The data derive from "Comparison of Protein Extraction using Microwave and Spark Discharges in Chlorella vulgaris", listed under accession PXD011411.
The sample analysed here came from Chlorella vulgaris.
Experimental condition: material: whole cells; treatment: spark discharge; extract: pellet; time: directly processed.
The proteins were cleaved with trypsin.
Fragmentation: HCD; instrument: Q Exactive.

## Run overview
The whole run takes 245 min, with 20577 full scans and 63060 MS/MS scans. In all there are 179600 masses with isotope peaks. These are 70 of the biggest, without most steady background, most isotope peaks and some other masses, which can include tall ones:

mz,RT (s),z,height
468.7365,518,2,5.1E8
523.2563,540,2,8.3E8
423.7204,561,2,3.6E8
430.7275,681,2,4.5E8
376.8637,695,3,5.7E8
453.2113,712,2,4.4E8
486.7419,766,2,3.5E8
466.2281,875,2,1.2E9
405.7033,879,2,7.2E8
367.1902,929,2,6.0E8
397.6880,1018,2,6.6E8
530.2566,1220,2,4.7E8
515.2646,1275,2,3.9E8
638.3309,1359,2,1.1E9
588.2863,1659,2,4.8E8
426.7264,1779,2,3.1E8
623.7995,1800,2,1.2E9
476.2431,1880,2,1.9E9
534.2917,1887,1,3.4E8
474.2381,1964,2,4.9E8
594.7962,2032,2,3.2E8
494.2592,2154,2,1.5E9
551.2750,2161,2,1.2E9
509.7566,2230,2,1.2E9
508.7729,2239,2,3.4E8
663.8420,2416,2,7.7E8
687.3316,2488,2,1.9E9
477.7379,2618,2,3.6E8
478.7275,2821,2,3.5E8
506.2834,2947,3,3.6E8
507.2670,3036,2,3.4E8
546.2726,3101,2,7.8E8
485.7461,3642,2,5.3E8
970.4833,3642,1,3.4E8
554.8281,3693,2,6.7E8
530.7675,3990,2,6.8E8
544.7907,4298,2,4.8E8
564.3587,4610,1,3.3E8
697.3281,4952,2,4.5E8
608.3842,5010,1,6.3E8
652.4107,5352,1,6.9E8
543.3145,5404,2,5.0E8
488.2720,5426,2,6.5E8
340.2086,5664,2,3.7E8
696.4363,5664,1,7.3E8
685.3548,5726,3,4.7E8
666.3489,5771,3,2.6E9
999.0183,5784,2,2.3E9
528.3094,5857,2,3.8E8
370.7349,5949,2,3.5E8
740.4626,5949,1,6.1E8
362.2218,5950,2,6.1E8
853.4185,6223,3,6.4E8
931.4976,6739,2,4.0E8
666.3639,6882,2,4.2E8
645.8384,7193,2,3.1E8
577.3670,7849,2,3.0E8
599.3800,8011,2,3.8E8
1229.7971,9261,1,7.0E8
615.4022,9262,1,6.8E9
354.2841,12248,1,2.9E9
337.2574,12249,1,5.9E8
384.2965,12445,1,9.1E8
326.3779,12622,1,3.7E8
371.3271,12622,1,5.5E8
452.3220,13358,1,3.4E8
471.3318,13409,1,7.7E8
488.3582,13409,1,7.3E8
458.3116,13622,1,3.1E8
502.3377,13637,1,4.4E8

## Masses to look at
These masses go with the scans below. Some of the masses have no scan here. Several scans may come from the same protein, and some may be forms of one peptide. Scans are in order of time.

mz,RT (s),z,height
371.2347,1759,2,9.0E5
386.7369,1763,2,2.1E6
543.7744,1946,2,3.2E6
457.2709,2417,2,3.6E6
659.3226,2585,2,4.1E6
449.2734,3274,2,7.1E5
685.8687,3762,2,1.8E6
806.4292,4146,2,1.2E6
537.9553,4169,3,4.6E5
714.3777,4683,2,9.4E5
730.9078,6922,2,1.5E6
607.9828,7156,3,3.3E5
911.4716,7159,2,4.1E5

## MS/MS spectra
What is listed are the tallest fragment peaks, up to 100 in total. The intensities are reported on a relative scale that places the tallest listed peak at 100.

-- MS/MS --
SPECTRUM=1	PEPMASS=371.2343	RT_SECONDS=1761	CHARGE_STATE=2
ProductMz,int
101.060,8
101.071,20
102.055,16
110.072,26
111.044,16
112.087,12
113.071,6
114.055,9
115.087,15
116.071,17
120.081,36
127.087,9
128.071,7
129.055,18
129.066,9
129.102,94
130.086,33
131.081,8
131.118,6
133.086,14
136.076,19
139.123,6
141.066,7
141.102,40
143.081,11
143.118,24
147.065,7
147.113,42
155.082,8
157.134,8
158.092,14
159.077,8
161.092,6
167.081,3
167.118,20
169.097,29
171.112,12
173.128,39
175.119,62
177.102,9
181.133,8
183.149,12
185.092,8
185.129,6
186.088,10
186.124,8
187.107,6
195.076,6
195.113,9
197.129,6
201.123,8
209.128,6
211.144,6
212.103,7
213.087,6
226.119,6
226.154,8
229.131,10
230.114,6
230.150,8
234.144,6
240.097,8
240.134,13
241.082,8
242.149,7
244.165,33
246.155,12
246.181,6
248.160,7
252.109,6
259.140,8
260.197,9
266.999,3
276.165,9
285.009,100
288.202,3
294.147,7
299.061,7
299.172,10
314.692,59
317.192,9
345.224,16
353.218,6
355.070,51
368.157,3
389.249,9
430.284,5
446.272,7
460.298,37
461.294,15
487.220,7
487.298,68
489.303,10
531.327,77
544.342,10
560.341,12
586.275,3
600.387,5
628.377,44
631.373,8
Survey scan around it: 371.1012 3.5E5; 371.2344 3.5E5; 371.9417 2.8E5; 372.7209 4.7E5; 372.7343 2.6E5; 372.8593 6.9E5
Peak labels: 175.119 [y1 +R]; 276.165 [y2 +T]; 389.249 [y3 +I]; 531.327 [y5 +AA]; 628.377 [y6 +P]; 314.692 [y6²⁺]; 211.144 [b2 +IP]; 353.218 [b4 +AA]; 158.092 [y1-NH3]; 259.140 [y2-NH3]; 183.149 [a2]; 112.087 [imm. R-NH3]
Proposed peptide: IPAAITR
Confidence in the match: tentative
From: Glucose-methanol-choline oxidoreductase N-terminal domain-containing protein (D9Q98_002402, A0A9D4Z084), if the peptide is right

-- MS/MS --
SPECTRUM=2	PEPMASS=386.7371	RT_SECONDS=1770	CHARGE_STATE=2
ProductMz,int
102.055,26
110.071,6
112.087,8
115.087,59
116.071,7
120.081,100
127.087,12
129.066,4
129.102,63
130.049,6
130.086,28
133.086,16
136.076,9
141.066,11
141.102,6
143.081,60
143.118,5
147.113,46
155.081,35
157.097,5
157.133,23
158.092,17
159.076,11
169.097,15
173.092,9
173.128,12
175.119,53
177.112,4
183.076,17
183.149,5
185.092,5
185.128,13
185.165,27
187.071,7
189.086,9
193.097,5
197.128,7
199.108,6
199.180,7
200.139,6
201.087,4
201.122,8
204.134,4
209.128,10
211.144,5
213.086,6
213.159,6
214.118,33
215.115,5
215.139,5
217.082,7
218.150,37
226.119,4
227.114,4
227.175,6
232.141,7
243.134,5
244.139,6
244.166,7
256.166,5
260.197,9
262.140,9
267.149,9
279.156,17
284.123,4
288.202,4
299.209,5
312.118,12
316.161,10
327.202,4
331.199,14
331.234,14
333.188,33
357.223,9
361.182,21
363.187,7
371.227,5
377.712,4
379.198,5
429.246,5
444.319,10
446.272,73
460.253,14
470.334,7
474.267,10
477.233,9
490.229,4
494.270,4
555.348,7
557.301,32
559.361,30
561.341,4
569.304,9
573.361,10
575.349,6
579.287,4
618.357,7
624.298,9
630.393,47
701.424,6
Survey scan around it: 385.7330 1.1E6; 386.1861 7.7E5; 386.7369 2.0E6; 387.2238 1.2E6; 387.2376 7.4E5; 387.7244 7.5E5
Peak labels: 175.119 [y1 +R]; 232.141 [y2 +G]; 333.188 [y3 +T]; 446.272 [y4 +L]; 559.361 [y5 +L]; 630.393 [y6 +A]; 701.424 [y7 +A]; 143.081 [b2 +AA]; 214.118 [b3 +A]; 327.202 [b4 +L]; 158.092 [y1-NH3]; 215.115 [y2-NH3]; 316.161 [y3-NH3]; 429.246 [y4-NH3]; 115.087 [a2]; 299.209 [a4]; 256.166 [int. AAL]; 112.087 [imm. R-NH3]
Proposed peptide: AAALLTGR
Confidence in the match: firm
From: Glucose-methanol-choline oxidoreductase N-terminal domain-containing protein (D9Q98_002402, A0A9D4Z084)

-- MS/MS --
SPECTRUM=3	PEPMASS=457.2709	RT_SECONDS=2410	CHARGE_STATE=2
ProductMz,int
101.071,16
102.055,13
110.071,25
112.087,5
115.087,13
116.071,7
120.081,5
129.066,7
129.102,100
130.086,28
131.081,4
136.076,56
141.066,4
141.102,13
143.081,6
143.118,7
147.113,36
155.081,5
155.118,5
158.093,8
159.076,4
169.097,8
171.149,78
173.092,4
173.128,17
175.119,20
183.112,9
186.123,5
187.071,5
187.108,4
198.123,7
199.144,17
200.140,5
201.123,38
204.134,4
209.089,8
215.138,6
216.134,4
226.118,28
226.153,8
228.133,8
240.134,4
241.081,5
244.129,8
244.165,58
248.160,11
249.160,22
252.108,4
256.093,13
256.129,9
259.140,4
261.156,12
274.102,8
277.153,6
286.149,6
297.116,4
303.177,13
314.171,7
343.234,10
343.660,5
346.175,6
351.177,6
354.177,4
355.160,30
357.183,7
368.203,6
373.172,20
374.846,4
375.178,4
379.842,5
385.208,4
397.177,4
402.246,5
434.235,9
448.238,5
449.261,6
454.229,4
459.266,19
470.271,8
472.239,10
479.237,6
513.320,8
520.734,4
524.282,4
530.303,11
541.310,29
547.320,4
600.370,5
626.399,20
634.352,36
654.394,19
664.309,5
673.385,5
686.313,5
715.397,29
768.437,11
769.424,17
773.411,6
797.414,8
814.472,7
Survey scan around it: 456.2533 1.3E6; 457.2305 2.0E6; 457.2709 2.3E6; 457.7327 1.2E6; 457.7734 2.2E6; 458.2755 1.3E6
Peak labels: 147.113 [y1 +K]; 244.165 [y2 +P]; 343.234 [y3 +V]; 600.370 [y6 +ASV]; 715.397 [y7 +D]; 814.472 [y8 +V]; 199.144 [b2 +VV]; 314.171 [b3 +D]; 385.208 [b4 +A]; 472.239 [b5 +S]; 129.102 [y1-H2O]; 130.086 [y1-NH3]; 226.153 [y2-H2O]; 454.229 [b5-H2O]; 171.149 [a2]; 256.093 [int. DAS-H2O]; 274.102 [int. DAS]; 373.172 [int. VDAS]
Proposed peptide: VVDASVVPK
Confidence in the match: firm
From: Glucose-methanol-choline oxidoreductase N-terminal domain-containing protein (D9Q98_002402, A0A9D4Z084)
Likely co-fragmented peptide: LYSIASTR, charge 2, m/z 455.75; its peaks: 175.119 [y1]; 277.153 [b2]; 434.235 [y4]; 547.320 [y5]; 634.352 [y6]; 797.414 [y7]

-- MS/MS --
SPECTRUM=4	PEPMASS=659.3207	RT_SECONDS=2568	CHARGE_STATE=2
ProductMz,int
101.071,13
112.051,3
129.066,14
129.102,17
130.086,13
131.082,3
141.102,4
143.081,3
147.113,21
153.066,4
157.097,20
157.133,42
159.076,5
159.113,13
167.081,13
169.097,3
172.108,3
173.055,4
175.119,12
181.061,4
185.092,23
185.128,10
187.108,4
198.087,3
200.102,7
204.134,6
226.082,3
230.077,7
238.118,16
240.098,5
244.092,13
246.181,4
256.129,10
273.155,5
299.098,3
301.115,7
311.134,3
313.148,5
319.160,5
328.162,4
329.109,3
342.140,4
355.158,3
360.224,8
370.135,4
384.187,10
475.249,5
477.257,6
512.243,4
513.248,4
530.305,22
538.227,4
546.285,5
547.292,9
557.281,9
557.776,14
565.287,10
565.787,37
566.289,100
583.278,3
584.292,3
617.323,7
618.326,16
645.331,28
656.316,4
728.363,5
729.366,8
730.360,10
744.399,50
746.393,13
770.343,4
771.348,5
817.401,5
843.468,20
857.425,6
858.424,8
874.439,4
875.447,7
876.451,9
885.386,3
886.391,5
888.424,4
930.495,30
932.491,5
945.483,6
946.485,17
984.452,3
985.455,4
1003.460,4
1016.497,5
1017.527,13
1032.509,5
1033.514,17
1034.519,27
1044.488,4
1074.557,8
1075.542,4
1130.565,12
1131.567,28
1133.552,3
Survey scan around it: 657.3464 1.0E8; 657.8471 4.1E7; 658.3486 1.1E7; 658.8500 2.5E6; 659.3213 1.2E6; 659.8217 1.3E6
Peak labels: 175.119 [y1 +R]; 530.305 [y4 +NQL]; 645.331 [y5 +D]; 744.399 [y6 +V]; 843.468 [y7 +V]; 930.495 [y8 +S]; 1017.527 [y9 +S]; 1074.557 [y10 +G]; 129.066 [b2 +AG]; 244.092 [b3 +D]; 301.115 [b4 +G]; 226.082 [b3-H2O]; 370.135 [b5-H2O]; 101.071 [a2]; 230.077 [int. GDG]
Proposed peptide: AGDGSSVVDNQLR
Confidence in the match: firm
From: Glucose-methanol-choline oxidoreductase N-terminal domain-containing protein (D9Q98_002402, A0A9D4Z084)

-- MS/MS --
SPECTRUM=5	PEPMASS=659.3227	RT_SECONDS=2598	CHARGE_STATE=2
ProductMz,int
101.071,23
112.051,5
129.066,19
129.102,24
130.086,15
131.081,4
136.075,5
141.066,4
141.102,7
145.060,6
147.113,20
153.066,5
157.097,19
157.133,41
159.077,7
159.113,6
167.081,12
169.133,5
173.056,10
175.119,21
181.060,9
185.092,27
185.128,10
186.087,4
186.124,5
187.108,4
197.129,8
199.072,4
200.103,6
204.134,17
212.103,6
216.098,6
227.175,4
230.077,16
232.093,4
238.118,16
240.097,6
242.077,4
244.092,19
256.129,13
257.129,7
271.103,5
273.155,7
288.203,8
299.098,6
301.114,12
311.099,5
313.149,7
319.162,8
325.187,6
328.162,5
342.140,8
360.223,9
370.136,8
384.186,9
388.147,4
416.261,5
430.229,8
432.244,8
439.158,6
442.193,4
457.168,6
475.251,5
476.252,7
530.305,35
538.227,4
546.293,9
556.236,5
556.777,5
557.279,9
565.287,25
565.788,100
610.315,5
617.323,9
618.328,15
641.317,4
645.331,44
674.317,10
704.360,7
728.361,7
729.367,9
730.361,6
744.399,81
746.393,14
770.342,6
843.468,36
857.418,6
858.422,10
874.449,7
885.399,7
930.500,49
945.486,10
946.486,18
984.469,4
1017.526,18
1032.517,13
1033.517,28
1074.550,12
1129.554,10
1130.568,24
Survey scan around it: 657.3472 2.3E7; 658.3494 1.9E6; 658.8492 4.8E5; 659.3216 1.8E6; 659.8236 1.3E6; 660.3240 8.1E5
Same precursor as scan 4. The peaks in common include that scan's y1, y4, y5, y6, y7, y8, y9 and y10.
Peak labels: 175.119 [y1 +R]; 288.203 [y2 +L]; 416.261 [y3 +Q]; 530.305 [y4 +N]; 645.331 [y5 +D]; 744.399 [y6 +V]; 843.468 [y7 +V]; 930.500 [y8 +S]; 1017.526 [y9 +S]; 1074.550 [y10 +G]; 129.066 [b2 +AG]; 244.092 [b3 +D]; 301.114 [b4 +G]; 388.147 [b5 +S]; 370.136 [b5-H2O]; 457.168 [b6-H2O]; 556.236 [b7-H2O]; 101.071 [a2]; 216.098 [a3]; 230.077 [int. GDG]; 232.093 [int. GSS]
Proposed peptide: AGDGSSVVDNQLR
Confidence in the match: firm
From: Glucose-methanol-choline oxidoreductase N-terminal domain-containing protein (D9Q98_002402, A0A9D4Z084)

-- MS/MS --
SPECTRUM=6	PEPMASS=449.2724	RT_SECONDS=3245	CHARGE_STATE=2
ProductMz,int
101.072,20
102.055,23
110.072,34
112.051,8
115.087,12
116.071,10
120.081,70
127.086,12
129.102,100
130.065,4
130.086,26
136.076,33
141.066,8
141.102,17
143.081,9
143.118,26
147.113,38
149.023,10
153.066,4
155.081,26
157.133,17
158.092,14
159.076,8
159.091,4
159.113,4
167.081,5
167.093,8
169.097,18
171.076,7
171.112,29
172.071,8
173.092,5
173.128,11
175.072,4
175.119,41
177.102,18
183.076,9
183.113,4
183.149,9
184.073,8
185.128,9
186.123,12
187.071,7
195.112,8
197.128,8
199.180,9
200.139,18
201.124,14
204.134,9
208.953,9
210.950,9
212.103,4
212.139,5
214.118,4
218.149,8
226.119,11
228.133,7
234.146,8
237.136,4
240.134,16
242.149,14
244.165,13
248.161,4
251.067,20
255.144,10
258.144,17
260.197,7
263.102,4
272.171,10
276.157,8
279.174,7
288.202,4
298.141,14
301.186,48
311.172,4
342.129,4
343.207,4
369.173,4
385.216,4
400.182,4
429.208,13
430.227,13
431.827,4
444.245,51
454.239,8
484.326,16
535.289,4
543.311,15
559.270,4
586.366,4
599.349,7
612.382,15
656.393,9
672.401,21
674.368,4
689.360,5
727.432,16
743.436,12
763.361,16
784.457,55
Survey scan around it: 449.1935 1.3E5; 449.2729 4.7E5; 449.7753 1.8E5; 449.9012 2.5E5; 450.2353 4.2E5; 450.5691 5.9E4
Peak labels: 147.113 [y1 +K]; 244.165 [y2 +P]; 301.186 [y3 +G]; 430.227 [y4 +E]; 543.311 [y5 +I]; 656.393 [y6 +L]; 727.432 [y7 +A]; 784.457 [y8 +G]; 171.112 [b2 +LG]; 242.149 [b3 +A]; 129.102 [y1-H2O]; 130.086 [y1-NH3]; 143.118 [a2]; 102.055 [imm. E]
Proposed peptide: LGALIEGPK
Confidence in the match: firm
From: Uncharacterized protein (D9Q98_005914, A0A9D4TWP4)

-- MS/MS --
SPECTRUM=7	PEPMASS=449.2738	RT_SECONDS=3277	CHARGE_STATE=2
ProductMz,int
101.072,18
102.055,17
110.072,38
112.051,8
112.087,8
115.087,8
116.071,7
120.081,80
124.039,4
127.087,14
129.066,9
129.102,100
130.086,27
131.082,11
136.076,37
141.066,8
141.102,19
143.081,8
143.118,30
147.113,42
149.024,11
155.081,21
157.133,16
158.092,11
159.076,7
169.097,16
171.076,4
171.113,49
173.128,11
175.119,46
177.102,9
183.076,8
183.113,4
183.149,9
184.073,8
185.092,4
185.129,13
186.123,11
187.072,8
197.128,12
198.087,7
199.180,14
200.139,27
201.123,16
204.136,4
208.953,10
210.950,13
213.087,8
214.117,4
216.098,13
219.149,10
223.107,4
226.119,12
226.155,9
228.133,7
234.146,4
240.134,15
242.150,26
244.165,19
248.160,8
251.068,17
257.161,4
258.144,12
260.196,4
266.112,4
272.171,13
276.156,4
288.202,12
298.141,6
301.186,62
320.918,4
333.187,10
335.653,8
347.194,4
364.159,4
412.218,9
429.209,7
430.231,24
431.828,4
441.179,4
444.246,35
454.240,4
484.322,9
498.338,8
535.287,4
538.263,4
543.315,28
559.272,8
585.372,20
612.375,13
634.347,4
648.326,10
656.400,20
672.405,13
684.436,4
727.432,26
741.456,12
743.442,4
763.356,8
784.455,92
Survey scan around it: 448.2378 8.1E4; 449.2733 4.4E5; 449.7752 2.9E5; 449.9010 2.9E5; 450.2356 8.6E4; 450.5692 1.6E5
The same precursor as scan 6. Shared peaks include scan 6's y1, y2, y3, y4, y5, y6, y7 and y8.
Peak labels: 147.113 [y1 +K]; 244.165 [y2 +P]; 301.186 [y3 +G]; 430.231 [y4 +E]; 543.315 [y5 +I]; 656.400 [y6 +L]; 727.432 [y7 +A]; 784.455 [y8 +G]; 171.113 [b2 +LG]; 242.150 [b3 +A]; 129.102 [y1-H2O]; 130.086 [y1-NH3]; 226.155 [y2-H2O]; 412.218 [y4-H2O]; 143.118 [a2]; 102.055 [imm. E]
Proposed peptide: LGALIEGPK
Confidence in the match: firm
From: Uncharacterized protein (D9Q98_005914, A0A9D4TWP4)

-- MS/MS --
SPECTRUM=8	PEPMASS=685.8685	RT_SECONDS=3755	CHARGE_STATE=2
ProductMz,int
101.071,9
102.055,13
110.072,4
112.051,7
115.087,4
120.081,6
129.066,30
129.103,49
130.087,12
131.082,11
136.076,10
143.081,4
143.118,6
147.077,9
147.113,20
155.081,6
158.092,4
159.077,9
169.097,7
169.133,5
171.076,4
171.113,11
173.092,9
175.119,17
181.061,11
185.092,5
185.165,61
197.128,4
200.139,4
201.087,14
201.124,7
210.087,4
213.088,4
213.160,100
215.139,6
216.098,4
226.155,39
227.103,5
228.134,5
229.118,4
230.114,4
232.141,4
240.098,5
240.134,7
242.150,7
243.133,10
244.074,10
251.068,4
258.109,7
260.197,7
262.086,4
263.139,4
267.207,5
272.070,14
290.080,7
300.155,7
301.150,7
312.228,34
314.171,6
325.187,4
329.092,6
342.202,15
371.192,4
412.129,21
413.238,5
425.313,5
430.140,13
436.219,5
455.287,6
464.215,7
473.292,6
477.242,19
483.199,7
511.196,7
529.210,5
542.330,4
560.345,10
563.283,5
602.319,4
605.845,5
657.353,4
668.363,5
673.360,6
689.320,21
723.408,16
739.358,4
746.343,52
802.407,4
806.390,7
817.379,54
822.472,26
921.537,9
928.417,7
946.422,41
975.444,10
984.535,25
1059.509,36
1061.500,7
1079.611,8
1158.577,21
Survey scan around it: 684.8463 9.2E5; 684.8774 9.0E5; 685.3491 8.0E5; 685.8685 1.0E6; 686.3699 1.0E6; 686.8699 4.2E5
Peak labels: 175.119 [y1 +R]; 477.242 [y4 +NTS]; 689.320 [y6 +PD]; 746.343 [y7 +G]; 817.379 [y8 +A]; 946.422 [y9 +E]; 1059.509 [y10 +L]; 1158.577 [y11 +V]; 213.160 [b2 +VL]; 312.228 [b3 +V]; 425.313 [b4 +L]; 158.092 [y1-NH3]; 928.417 [y9-H2O]; 185.165 [a2]; 240.098 [int. EAG-H2O]; 258.109 [int. EAG]; 314.171 [int. LEA]; 342.202 [int. VLE]; 371.192 [int. LEAG]; 413.238 [int. VLEA]; 455.287 [int. LVLE]; 102.055 [imm. E]
Proposed peptide: VLVLEAGPDNTSR
Confidence in the match: firm
From: Glucose-methanol-choline oxidoreductase N-terminal domain-containing protein (D9Q98_002402, A0A9D4Z084)
Likely co-fragmented peptide: EC(cam)GTVVYSNVIK, charge 2, m/z 684.85; its peaks: 147.113 [y1]; 260.197 [y2]; 290.080 [b2]; 723.408 [y6]; 822.472 [y7]; 921.537 [y8]; 1079.611 [y10]

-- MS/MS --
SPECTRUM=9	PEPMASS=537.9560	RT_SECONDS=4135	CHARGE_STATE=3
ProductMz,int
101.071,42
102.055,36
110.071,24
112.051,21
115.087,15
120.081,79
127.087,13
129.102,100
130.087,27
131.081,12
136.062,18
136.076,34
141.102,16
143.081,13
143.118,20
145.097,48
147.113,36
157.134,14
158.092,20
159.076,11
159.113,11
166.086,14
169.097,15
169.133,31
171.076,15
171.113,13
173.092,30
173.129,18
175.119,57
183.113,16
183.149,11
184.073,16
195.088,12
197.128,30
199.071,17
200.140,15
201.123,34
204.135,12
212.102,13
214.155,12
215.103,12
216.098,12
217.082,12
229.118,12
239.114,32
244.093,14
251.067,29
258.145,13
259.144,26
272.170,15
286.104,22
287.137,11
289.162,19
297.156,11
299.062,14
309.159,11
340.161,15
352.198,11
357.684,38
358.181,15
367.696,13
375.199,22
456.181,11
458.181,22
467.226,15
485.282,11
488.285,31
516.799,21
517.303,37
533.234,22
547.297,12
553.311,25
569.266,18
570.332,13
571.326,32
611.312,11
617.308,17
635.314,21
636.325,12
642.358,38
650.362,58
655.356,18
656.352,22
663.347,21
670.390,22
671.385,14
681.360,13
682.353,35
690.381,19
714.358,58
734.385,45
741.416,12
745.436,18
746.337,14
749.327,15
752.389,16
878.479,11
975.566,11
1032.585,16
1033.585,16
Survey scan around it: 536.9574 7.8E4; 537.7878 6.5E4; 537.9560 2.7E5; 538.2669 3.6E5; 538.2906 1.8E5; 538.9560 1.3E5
Peak labels: 175.119 [y1 +R]; 375.199 [y3 +AE]; 488.285 [y4 +I]; 635.314 [y5 +M(ox)]; 734.385 [y6 +V]; 367.696 [y6²⁺]; 611.312 [b7]; 682.353 [b8 +A]; 878.479 [b10 +PV]; 158.092 [y1-NH3]; 287.137 [y2-NH3]; 617.308 [y5-H2O]; 309.159 [y5-H2O²⁺]; 670.390 [y6-CH4SO]; 183.149 [a2]; 101.071 [imm. Q]; 102.055 [imm. E]
Proposed peptide: IPGGQTGAPVVM(ox)IAER
Confidence in the match: good
From: Glucose-methanol-choline oxidoreductase N-terminal domain-containing protein (D9Q98_002402, A0A9D4Z084)
Likely co-fragmented peptide: THIDLTAM(ox)PPM(ox)TPR, charge 3, m/z 538.26; its peaks: 239.114 [b2]; 272.170 [y2]; 352.198 [b3]; 467.226 [b4]; 681.360 [b6]; 714.358 [y6]; 752.389 [b7]

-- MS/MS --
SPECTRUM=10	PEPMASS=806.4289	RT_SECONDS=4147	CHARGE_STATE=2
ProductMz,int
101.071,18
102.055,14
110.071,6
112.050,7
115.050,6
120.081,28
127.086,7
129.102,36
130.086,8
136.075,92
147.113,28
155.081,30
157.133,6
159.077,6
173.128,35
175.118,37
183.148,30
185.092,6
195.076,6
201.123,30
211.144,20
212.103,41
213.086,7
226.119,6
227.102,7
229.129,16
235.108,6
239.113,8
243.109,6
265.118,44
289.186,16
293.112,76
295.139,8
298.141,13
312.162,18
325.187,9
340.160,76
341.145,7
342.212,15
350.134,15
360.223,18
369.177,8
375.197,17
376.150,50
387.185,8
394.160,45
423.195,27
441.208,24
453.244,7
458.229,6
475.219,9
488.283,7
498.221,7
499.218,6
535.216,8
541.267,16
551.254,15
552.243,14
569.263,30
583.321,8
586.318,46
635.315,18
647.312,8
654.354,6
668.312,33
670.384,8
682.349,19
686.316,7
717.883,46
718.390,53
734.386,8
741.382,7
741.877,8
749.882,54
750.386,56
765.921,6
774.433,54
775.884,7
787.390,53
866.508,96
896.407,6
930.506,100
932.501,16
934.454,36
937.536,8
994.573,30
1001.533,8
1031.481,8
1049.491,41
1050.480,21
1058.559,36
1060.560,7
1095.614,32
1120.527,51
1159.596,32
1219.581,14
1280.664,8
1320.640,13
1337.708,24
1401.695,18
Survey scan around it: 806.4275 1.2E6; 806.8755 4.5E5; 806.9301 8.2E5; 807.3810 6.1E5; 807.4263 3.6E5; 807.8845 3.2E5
Same neutral mass as scan 9, in a different charge state and at about the same time. The peaks in common include that scan's b8, y1, y3, y4, y5 and y6.
Peak labels: 175.118 [y1 +R]; 375.197 [y3 +AE]; 488.283 [y4 +I]; 635.315 [y5 +M(ox)]; 734.386 [y6 +V]; 930.506 [y8 +PV]; 1001.533 [y9 +A]; 1058.559 [y10 +G]; 1159.596 [y11 +T]; 1401.695 [y14 +GGQ]; 749.882 [y15²⁺ +P]; 211.144 [b2 +IP]; 325.187 [b4 +GG]; 453.244 [b5 +Q]; 682.349 [b8 +TGA]; 670.384 [y6-CH4SO]; 866.508 [y8-CH4SO]; 1095.614 [y11-CH4SO]; 1337.708 [y14-CH4SO]; 717.883 [y15-CH4SO²⁺]; 741.382 [y15-NH3²⁺]; 183.148 [a2]; 654.354 [a8]; 774.433 [parent-CH4SO²⁺]; 101.071 [imm. Q]; 102.055 [imm. E]; 718.390 [y15-CH4SO²⁺ iso1]; 741.877 [y15-NH3²⁺ iso1]; 750.386 [y15²⁺ iso1]
Proposed peptide: IPGGQTGAPVVM(ox)IAER
Confidence in the match: firm
From: Glucose-methanol-choline oxidoreductase N-terminal domain-containing protein (D9Q98_002402, A0A9D4Z084)

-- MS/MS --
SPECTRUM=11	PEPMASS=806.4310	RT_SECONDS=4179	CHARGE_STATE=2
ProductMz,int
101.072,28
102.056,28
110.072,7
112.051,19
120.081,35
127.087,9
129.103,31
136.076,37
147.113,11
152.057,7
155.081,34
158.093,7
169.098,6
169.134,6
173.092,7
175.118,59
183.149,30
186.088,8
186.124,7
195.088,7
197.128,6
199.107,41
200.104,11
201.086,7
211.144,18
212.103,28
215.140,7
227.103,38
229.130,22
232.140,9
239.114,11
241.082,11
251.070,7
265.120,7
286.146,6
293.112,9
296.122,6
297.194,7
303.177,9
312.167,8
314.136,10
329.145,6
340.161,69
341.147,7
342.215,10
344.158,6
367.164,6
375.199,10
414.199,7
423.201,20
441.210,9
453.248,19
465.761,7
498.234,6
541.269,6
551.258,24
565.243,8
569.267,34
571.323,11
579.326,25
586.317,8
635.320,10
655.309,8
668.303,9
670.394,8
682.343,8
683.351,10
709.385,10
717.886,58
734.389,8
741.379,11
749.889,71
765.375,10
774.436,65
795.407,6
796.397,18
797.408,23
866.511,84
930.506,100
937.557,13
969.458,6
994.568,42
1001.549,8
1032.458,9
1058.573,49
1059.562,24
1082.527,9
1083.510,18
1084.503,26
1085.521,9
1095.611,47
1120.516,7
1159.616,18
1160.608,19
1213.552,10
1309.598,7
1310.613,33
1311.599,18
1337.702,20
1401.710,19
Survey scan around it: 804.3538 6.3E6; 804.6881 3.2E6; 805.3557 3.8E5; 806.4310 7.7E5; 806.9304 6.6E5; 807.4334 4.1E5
Same neutral mass as scan 9, in a different charge state. Recurring here: that scan's b8, y1, y3, y5 and y6.
Peak labels: 175.118 [y1 +R]; 375.199 [y3 +AE]; 635.320 [y5 +M(ox)I]; 734.389 [y6 +V]; 930.506 [y8 +PV]; 465.761 [y8²⁺]; 1001.549 [y9 +A]; 1058.573 [y10 +G]; 1159.616 [y11 +T]; 1401.710 [y14 +GGQ]; 749.889 [y15²⁺ +P]; 211.144 [b2 +IP]; 453.248 [b5 +GGQ]; 682.343 [b8 +TGA]; 158.093 [y1-NH3]; 286.146 [y2-H2O]; 571.323 [y5-CH4SO]; 670.394 [y6-CH4SO]; 866.511 [y8-CH4SO]; 994.568 [y10-CH4SO]; 1095.611 [y11-CH4SO]; 717.886 [y15-CH4SO²⁺]; 741.379 [y15-NH3²⁺]; 183.149 [a2]; 774.436 [parent-CH4SO²⁺]; 212.103 [int. PGG]; 340.161 [int. PGGQ]; 344.158 [int. GGQT]; 441.210 [int. PGGQT]; 498.234 [int. PGGQTG]; 101.072 [imm. Q]; 102.056 [imm. E]
Proposed peptide: IPGGQTGAPVVM(ox)IAER
Confidence in the match: firm
From: Glucose-methanol-choline oxidoreductase N-terminal domain-containing protein (D9Q98_002402, A0A9D4Z084)

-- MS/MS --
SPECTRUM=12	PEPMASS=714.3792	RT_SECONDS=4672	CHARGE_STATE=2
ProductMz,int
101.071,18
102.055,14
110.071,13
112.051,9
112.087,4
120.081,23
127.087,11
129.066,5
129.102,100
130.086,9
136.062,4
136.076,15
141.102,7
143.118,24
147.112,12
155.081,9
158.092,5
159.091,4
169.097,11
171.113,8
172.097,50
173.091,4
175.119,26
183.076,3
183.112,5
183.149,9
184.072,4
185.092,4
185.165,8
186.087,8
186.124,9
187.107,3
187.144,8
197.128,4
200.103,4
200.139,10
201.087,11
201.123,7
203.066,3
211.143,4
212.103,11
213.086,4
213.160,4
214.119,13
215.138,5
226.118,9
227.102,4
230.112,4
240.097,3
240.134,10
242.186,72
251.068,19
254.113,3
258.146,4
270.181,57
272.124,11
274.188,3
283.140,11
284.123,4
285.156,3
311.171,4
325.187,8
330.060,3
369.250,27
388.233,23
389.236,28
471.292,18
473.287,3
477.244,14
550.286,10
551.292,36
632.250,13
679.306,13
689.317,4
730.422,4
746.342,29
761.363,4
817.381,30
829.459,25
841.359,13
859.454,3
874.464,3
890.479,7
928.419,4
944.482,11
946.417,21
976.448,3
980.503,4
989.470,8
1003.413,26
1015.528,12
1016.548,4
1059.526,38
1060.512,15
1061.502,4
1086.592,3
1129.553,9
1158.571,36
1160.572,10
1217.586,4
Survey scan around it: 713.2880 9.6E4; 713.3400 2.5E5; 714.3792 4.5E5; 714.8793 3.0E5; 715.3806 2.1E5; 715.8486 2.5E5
Against scan 8, the neutral mass is about 57.02 Da heavier. The peaks in common include that scan's y1, y4, y6, y7, y8, y9, y10 and y11. Shifted by that mass: scan 8's b2 to 270.181, b3 to 369.250.
Peak labels: 175.119 [y1 +R]; 477.244 [y4 +NTS]; 689.317 [y6 +PD]; 746.342 [y7 +G]; 817.381 [y8 +A]; 946.417 [y9 +E]; 1059.526 [y10 +L]; 1158.571 [y11 +V]; 270.181 [b2 +(cam)-VL]; 369.250 [b3 +V]; 158.092 [y1-NH3]; 928.419 [y9-H2O]; 129.102 [a1]; 242.186 [a2]; 226.118 [int. AGP]; 102.055 [imm. E]; 112.087 [imm. R-NH3]
Proposed peptide: (cam)-VLVLEAGPDNTSR
Confidence in the match: fair
From: Glucose-methanol-choline oxidoreductase N-terminal domain-containing protein (D9Q98_002402, A0A9D4Z084), if the peptide is right

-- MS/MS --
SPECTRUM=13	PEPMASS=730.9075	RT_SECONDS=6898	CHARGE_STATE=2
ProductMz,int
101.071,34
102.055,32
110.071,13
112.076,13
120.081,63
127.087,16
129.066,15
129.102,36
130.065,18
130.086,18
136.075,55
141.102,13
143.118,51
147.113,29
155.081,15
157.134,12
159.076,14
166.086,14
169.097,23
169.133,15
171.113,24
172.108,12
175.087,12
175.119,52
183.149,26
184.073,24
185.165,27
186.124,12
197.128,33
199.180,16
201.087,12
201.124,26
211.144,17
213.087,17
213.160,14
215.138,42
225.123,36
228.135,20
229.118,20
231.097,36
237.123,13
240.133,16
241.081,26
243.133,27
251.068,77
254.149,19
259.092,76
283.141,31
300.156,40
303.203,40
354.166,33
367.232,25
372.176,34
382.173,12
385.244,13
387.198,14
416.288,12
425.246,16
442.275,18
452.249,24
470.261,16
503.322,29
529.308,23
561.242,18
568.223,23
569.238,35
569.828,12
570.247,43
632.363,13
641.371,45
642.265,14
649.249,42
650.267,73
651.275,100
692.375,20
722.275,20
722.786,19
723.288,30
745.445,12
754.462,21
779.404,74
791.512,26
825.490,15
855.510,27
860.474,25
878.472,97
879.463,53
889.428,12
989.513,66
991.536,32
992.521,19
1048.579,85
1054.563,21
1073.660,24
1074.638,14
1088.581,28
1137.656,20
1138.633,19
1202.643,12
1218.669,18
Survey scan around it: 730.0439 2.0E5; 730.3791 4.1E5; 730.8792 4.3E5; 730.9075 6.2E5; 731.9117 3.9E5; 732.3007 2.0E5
Peak labels: 175.119 [y1 +R]; 442.275 [y4 +PLG]; 529.308 [y5 +S]; 692.375 [y6 +Y]; 779.404 [y7 +S]; 878.472 [y8 +V]; 1048.579 [y10 +GI]; 243.133 [b2 +EL]; 300.156 [b3 +G]; 470.261 [b5 +IG]; 425.246 [y4-NH3]; 225.123 [b2-H2O]; 452.249 [b5-H2O]; 102.055 [a1]; 215.138 [a2]; 228.135 [int. GIG]; 136.075 [imm. Y]
Proposed peptide: ELGIGIVSYSPLGR
Confidence in the match: firm
From: NADP-dependent oxidoreductase domain-containing protein (D9Q98_002099, A0A9D4TWZ5)

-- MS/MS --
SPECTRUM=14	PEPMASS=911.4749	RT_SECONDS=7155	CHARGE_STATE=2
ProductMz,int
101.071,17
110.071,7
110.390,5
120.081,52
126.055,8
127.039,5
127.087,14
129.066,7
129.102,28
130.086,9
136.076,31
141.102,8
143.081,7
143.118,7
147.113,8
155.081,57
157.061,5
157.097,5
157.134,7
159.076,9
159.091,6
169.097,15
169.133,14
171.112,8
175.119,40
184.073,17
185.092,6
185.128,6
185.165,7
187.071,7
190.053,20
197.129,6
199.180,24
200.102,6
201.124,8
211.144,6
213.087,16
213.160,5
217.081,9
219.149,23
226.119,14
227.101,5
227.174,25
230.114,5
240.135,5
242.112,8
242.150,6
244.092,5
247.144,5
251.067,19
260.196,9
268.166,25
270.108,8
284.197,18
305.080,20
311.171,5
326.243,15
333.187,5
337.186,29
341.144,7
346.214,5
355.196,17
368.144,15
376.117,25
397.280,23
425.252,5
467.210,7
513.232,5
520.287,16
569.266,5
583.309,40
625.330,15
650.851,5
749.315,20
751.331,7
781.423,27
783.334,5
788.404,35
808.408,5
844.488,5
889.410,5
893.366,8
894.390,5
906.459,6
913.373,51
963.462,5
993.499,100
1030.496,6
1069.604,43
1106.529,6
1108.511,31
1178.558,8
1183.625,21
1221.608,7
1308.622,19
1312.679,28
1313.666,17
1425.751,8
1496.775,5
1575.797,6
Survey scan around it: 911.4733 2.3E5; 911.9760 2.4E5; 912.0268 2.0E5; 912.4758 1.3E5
Peak labels: 175.119 [y1 +R]; 625.330 [y5]; 781.423 [y7 +GV]; 993.499 [y9 +PD]; 1221.608 [y11 +LD]; 1575.797 [y15]; 788.404 [y15²⁺]; 247.144 [b2 +FV]; 520.287 [y4-H2O]; 219.149 [a2]; 268.166 [int. PGL]; 270.108 [int. PDG]; 355.196 [int. PGLS]; 583.309 [int. PGLSLD]; 120.081 [imm. F]; 136.076 [imm. Y]
Proposed peptide: FVPGLSLDPDGVSTYVR
Confidence in the match: good
From: Glucose-methanol-choline oxidoreductase N-terminal domain-containing protein (D9Q98_002402, A0A9D4Z084)

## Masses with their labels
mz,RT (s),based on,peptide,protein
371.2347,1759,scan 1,IPAAITR (only a guess),"Glucose-methanol-choline oxidoreductase N-terminal domain-containing protein (A0A9D4Z084), if the peptide is right"
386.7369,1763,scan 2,AAALLTGR,Glucose-methanol-choline oxidoreductase N-terminal domain-containing protein (A0A9D4Z084)
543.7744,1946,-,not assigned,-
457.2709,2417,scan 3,VVDASVVPK,Glucose-methanol-choline oxidoreductase N-terminal domain-containing protein (A0A9D4Z084)
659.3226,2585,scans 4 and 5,AGDGSSVVDNQLR,Glucose-methanol-choline oxidoreductase N-terminal domain-containing protein (A0A9D4Z084)
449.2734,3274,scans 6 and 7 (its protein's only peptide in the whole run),LGALIEGPK,Uncharacterized protein (A0A9D4TWP4) (rests on one peptide)
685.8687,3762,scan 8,VLVLEAGPDNTSR,Glucose-methanol-choline oxidoreductase N-terminal domain-containing protein (A0A9D4Z084)
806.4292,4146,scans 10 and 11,IPGGQTGAPVVM(ox)IAER,Glucose-methanol-choline oxidoreductase N-terminal domain-containing protein (A0A9D4Z084)
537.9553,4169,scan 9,IPGGQTGAPVVM(ox)IAER,Glucose-methanol-choline oxidoreductase N-terminal domain-containing protein (A0A9D4Z084)
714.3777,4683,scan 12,(cam)-VLVLEAGPDNTSR (uncertain),"Glucose-methanol-choline oxidoreductase N-terminal domain-containing protein (A0A9D4Z084), if the peptide is right"
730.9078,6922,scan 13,ELGIGIVSYSPLGR,NADP-dependent oxidoreductase domain-containing protein (A0A9D4TWZ5)
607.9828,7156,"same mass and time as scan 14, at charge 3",FVPGLSLDPDGVSTYVR,Glucose-methanol-choline oxidoreductase N-terminal domain-containing protein (A0A9D4Z084)
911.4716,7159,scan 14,FVPGLSLDPDGVSTYVR,Glucose-methanol-choline oxidoreductase N-terminal domain-containing protein (A0A9D4Z084)

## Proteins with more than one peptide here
- Scans 2, 3, 4, 5, 8, 9, 10, 11 and 14: 6 peptides of Glucose-methanol-choline oxidoreductase N-terminal domain-containing protein (D9Q98_002402, A0A9D4Z084). These scans cover residues 109-121, 452-468, 586-598 and 607-639 of its 656 residues. Scans 1 and 12 may belong here too.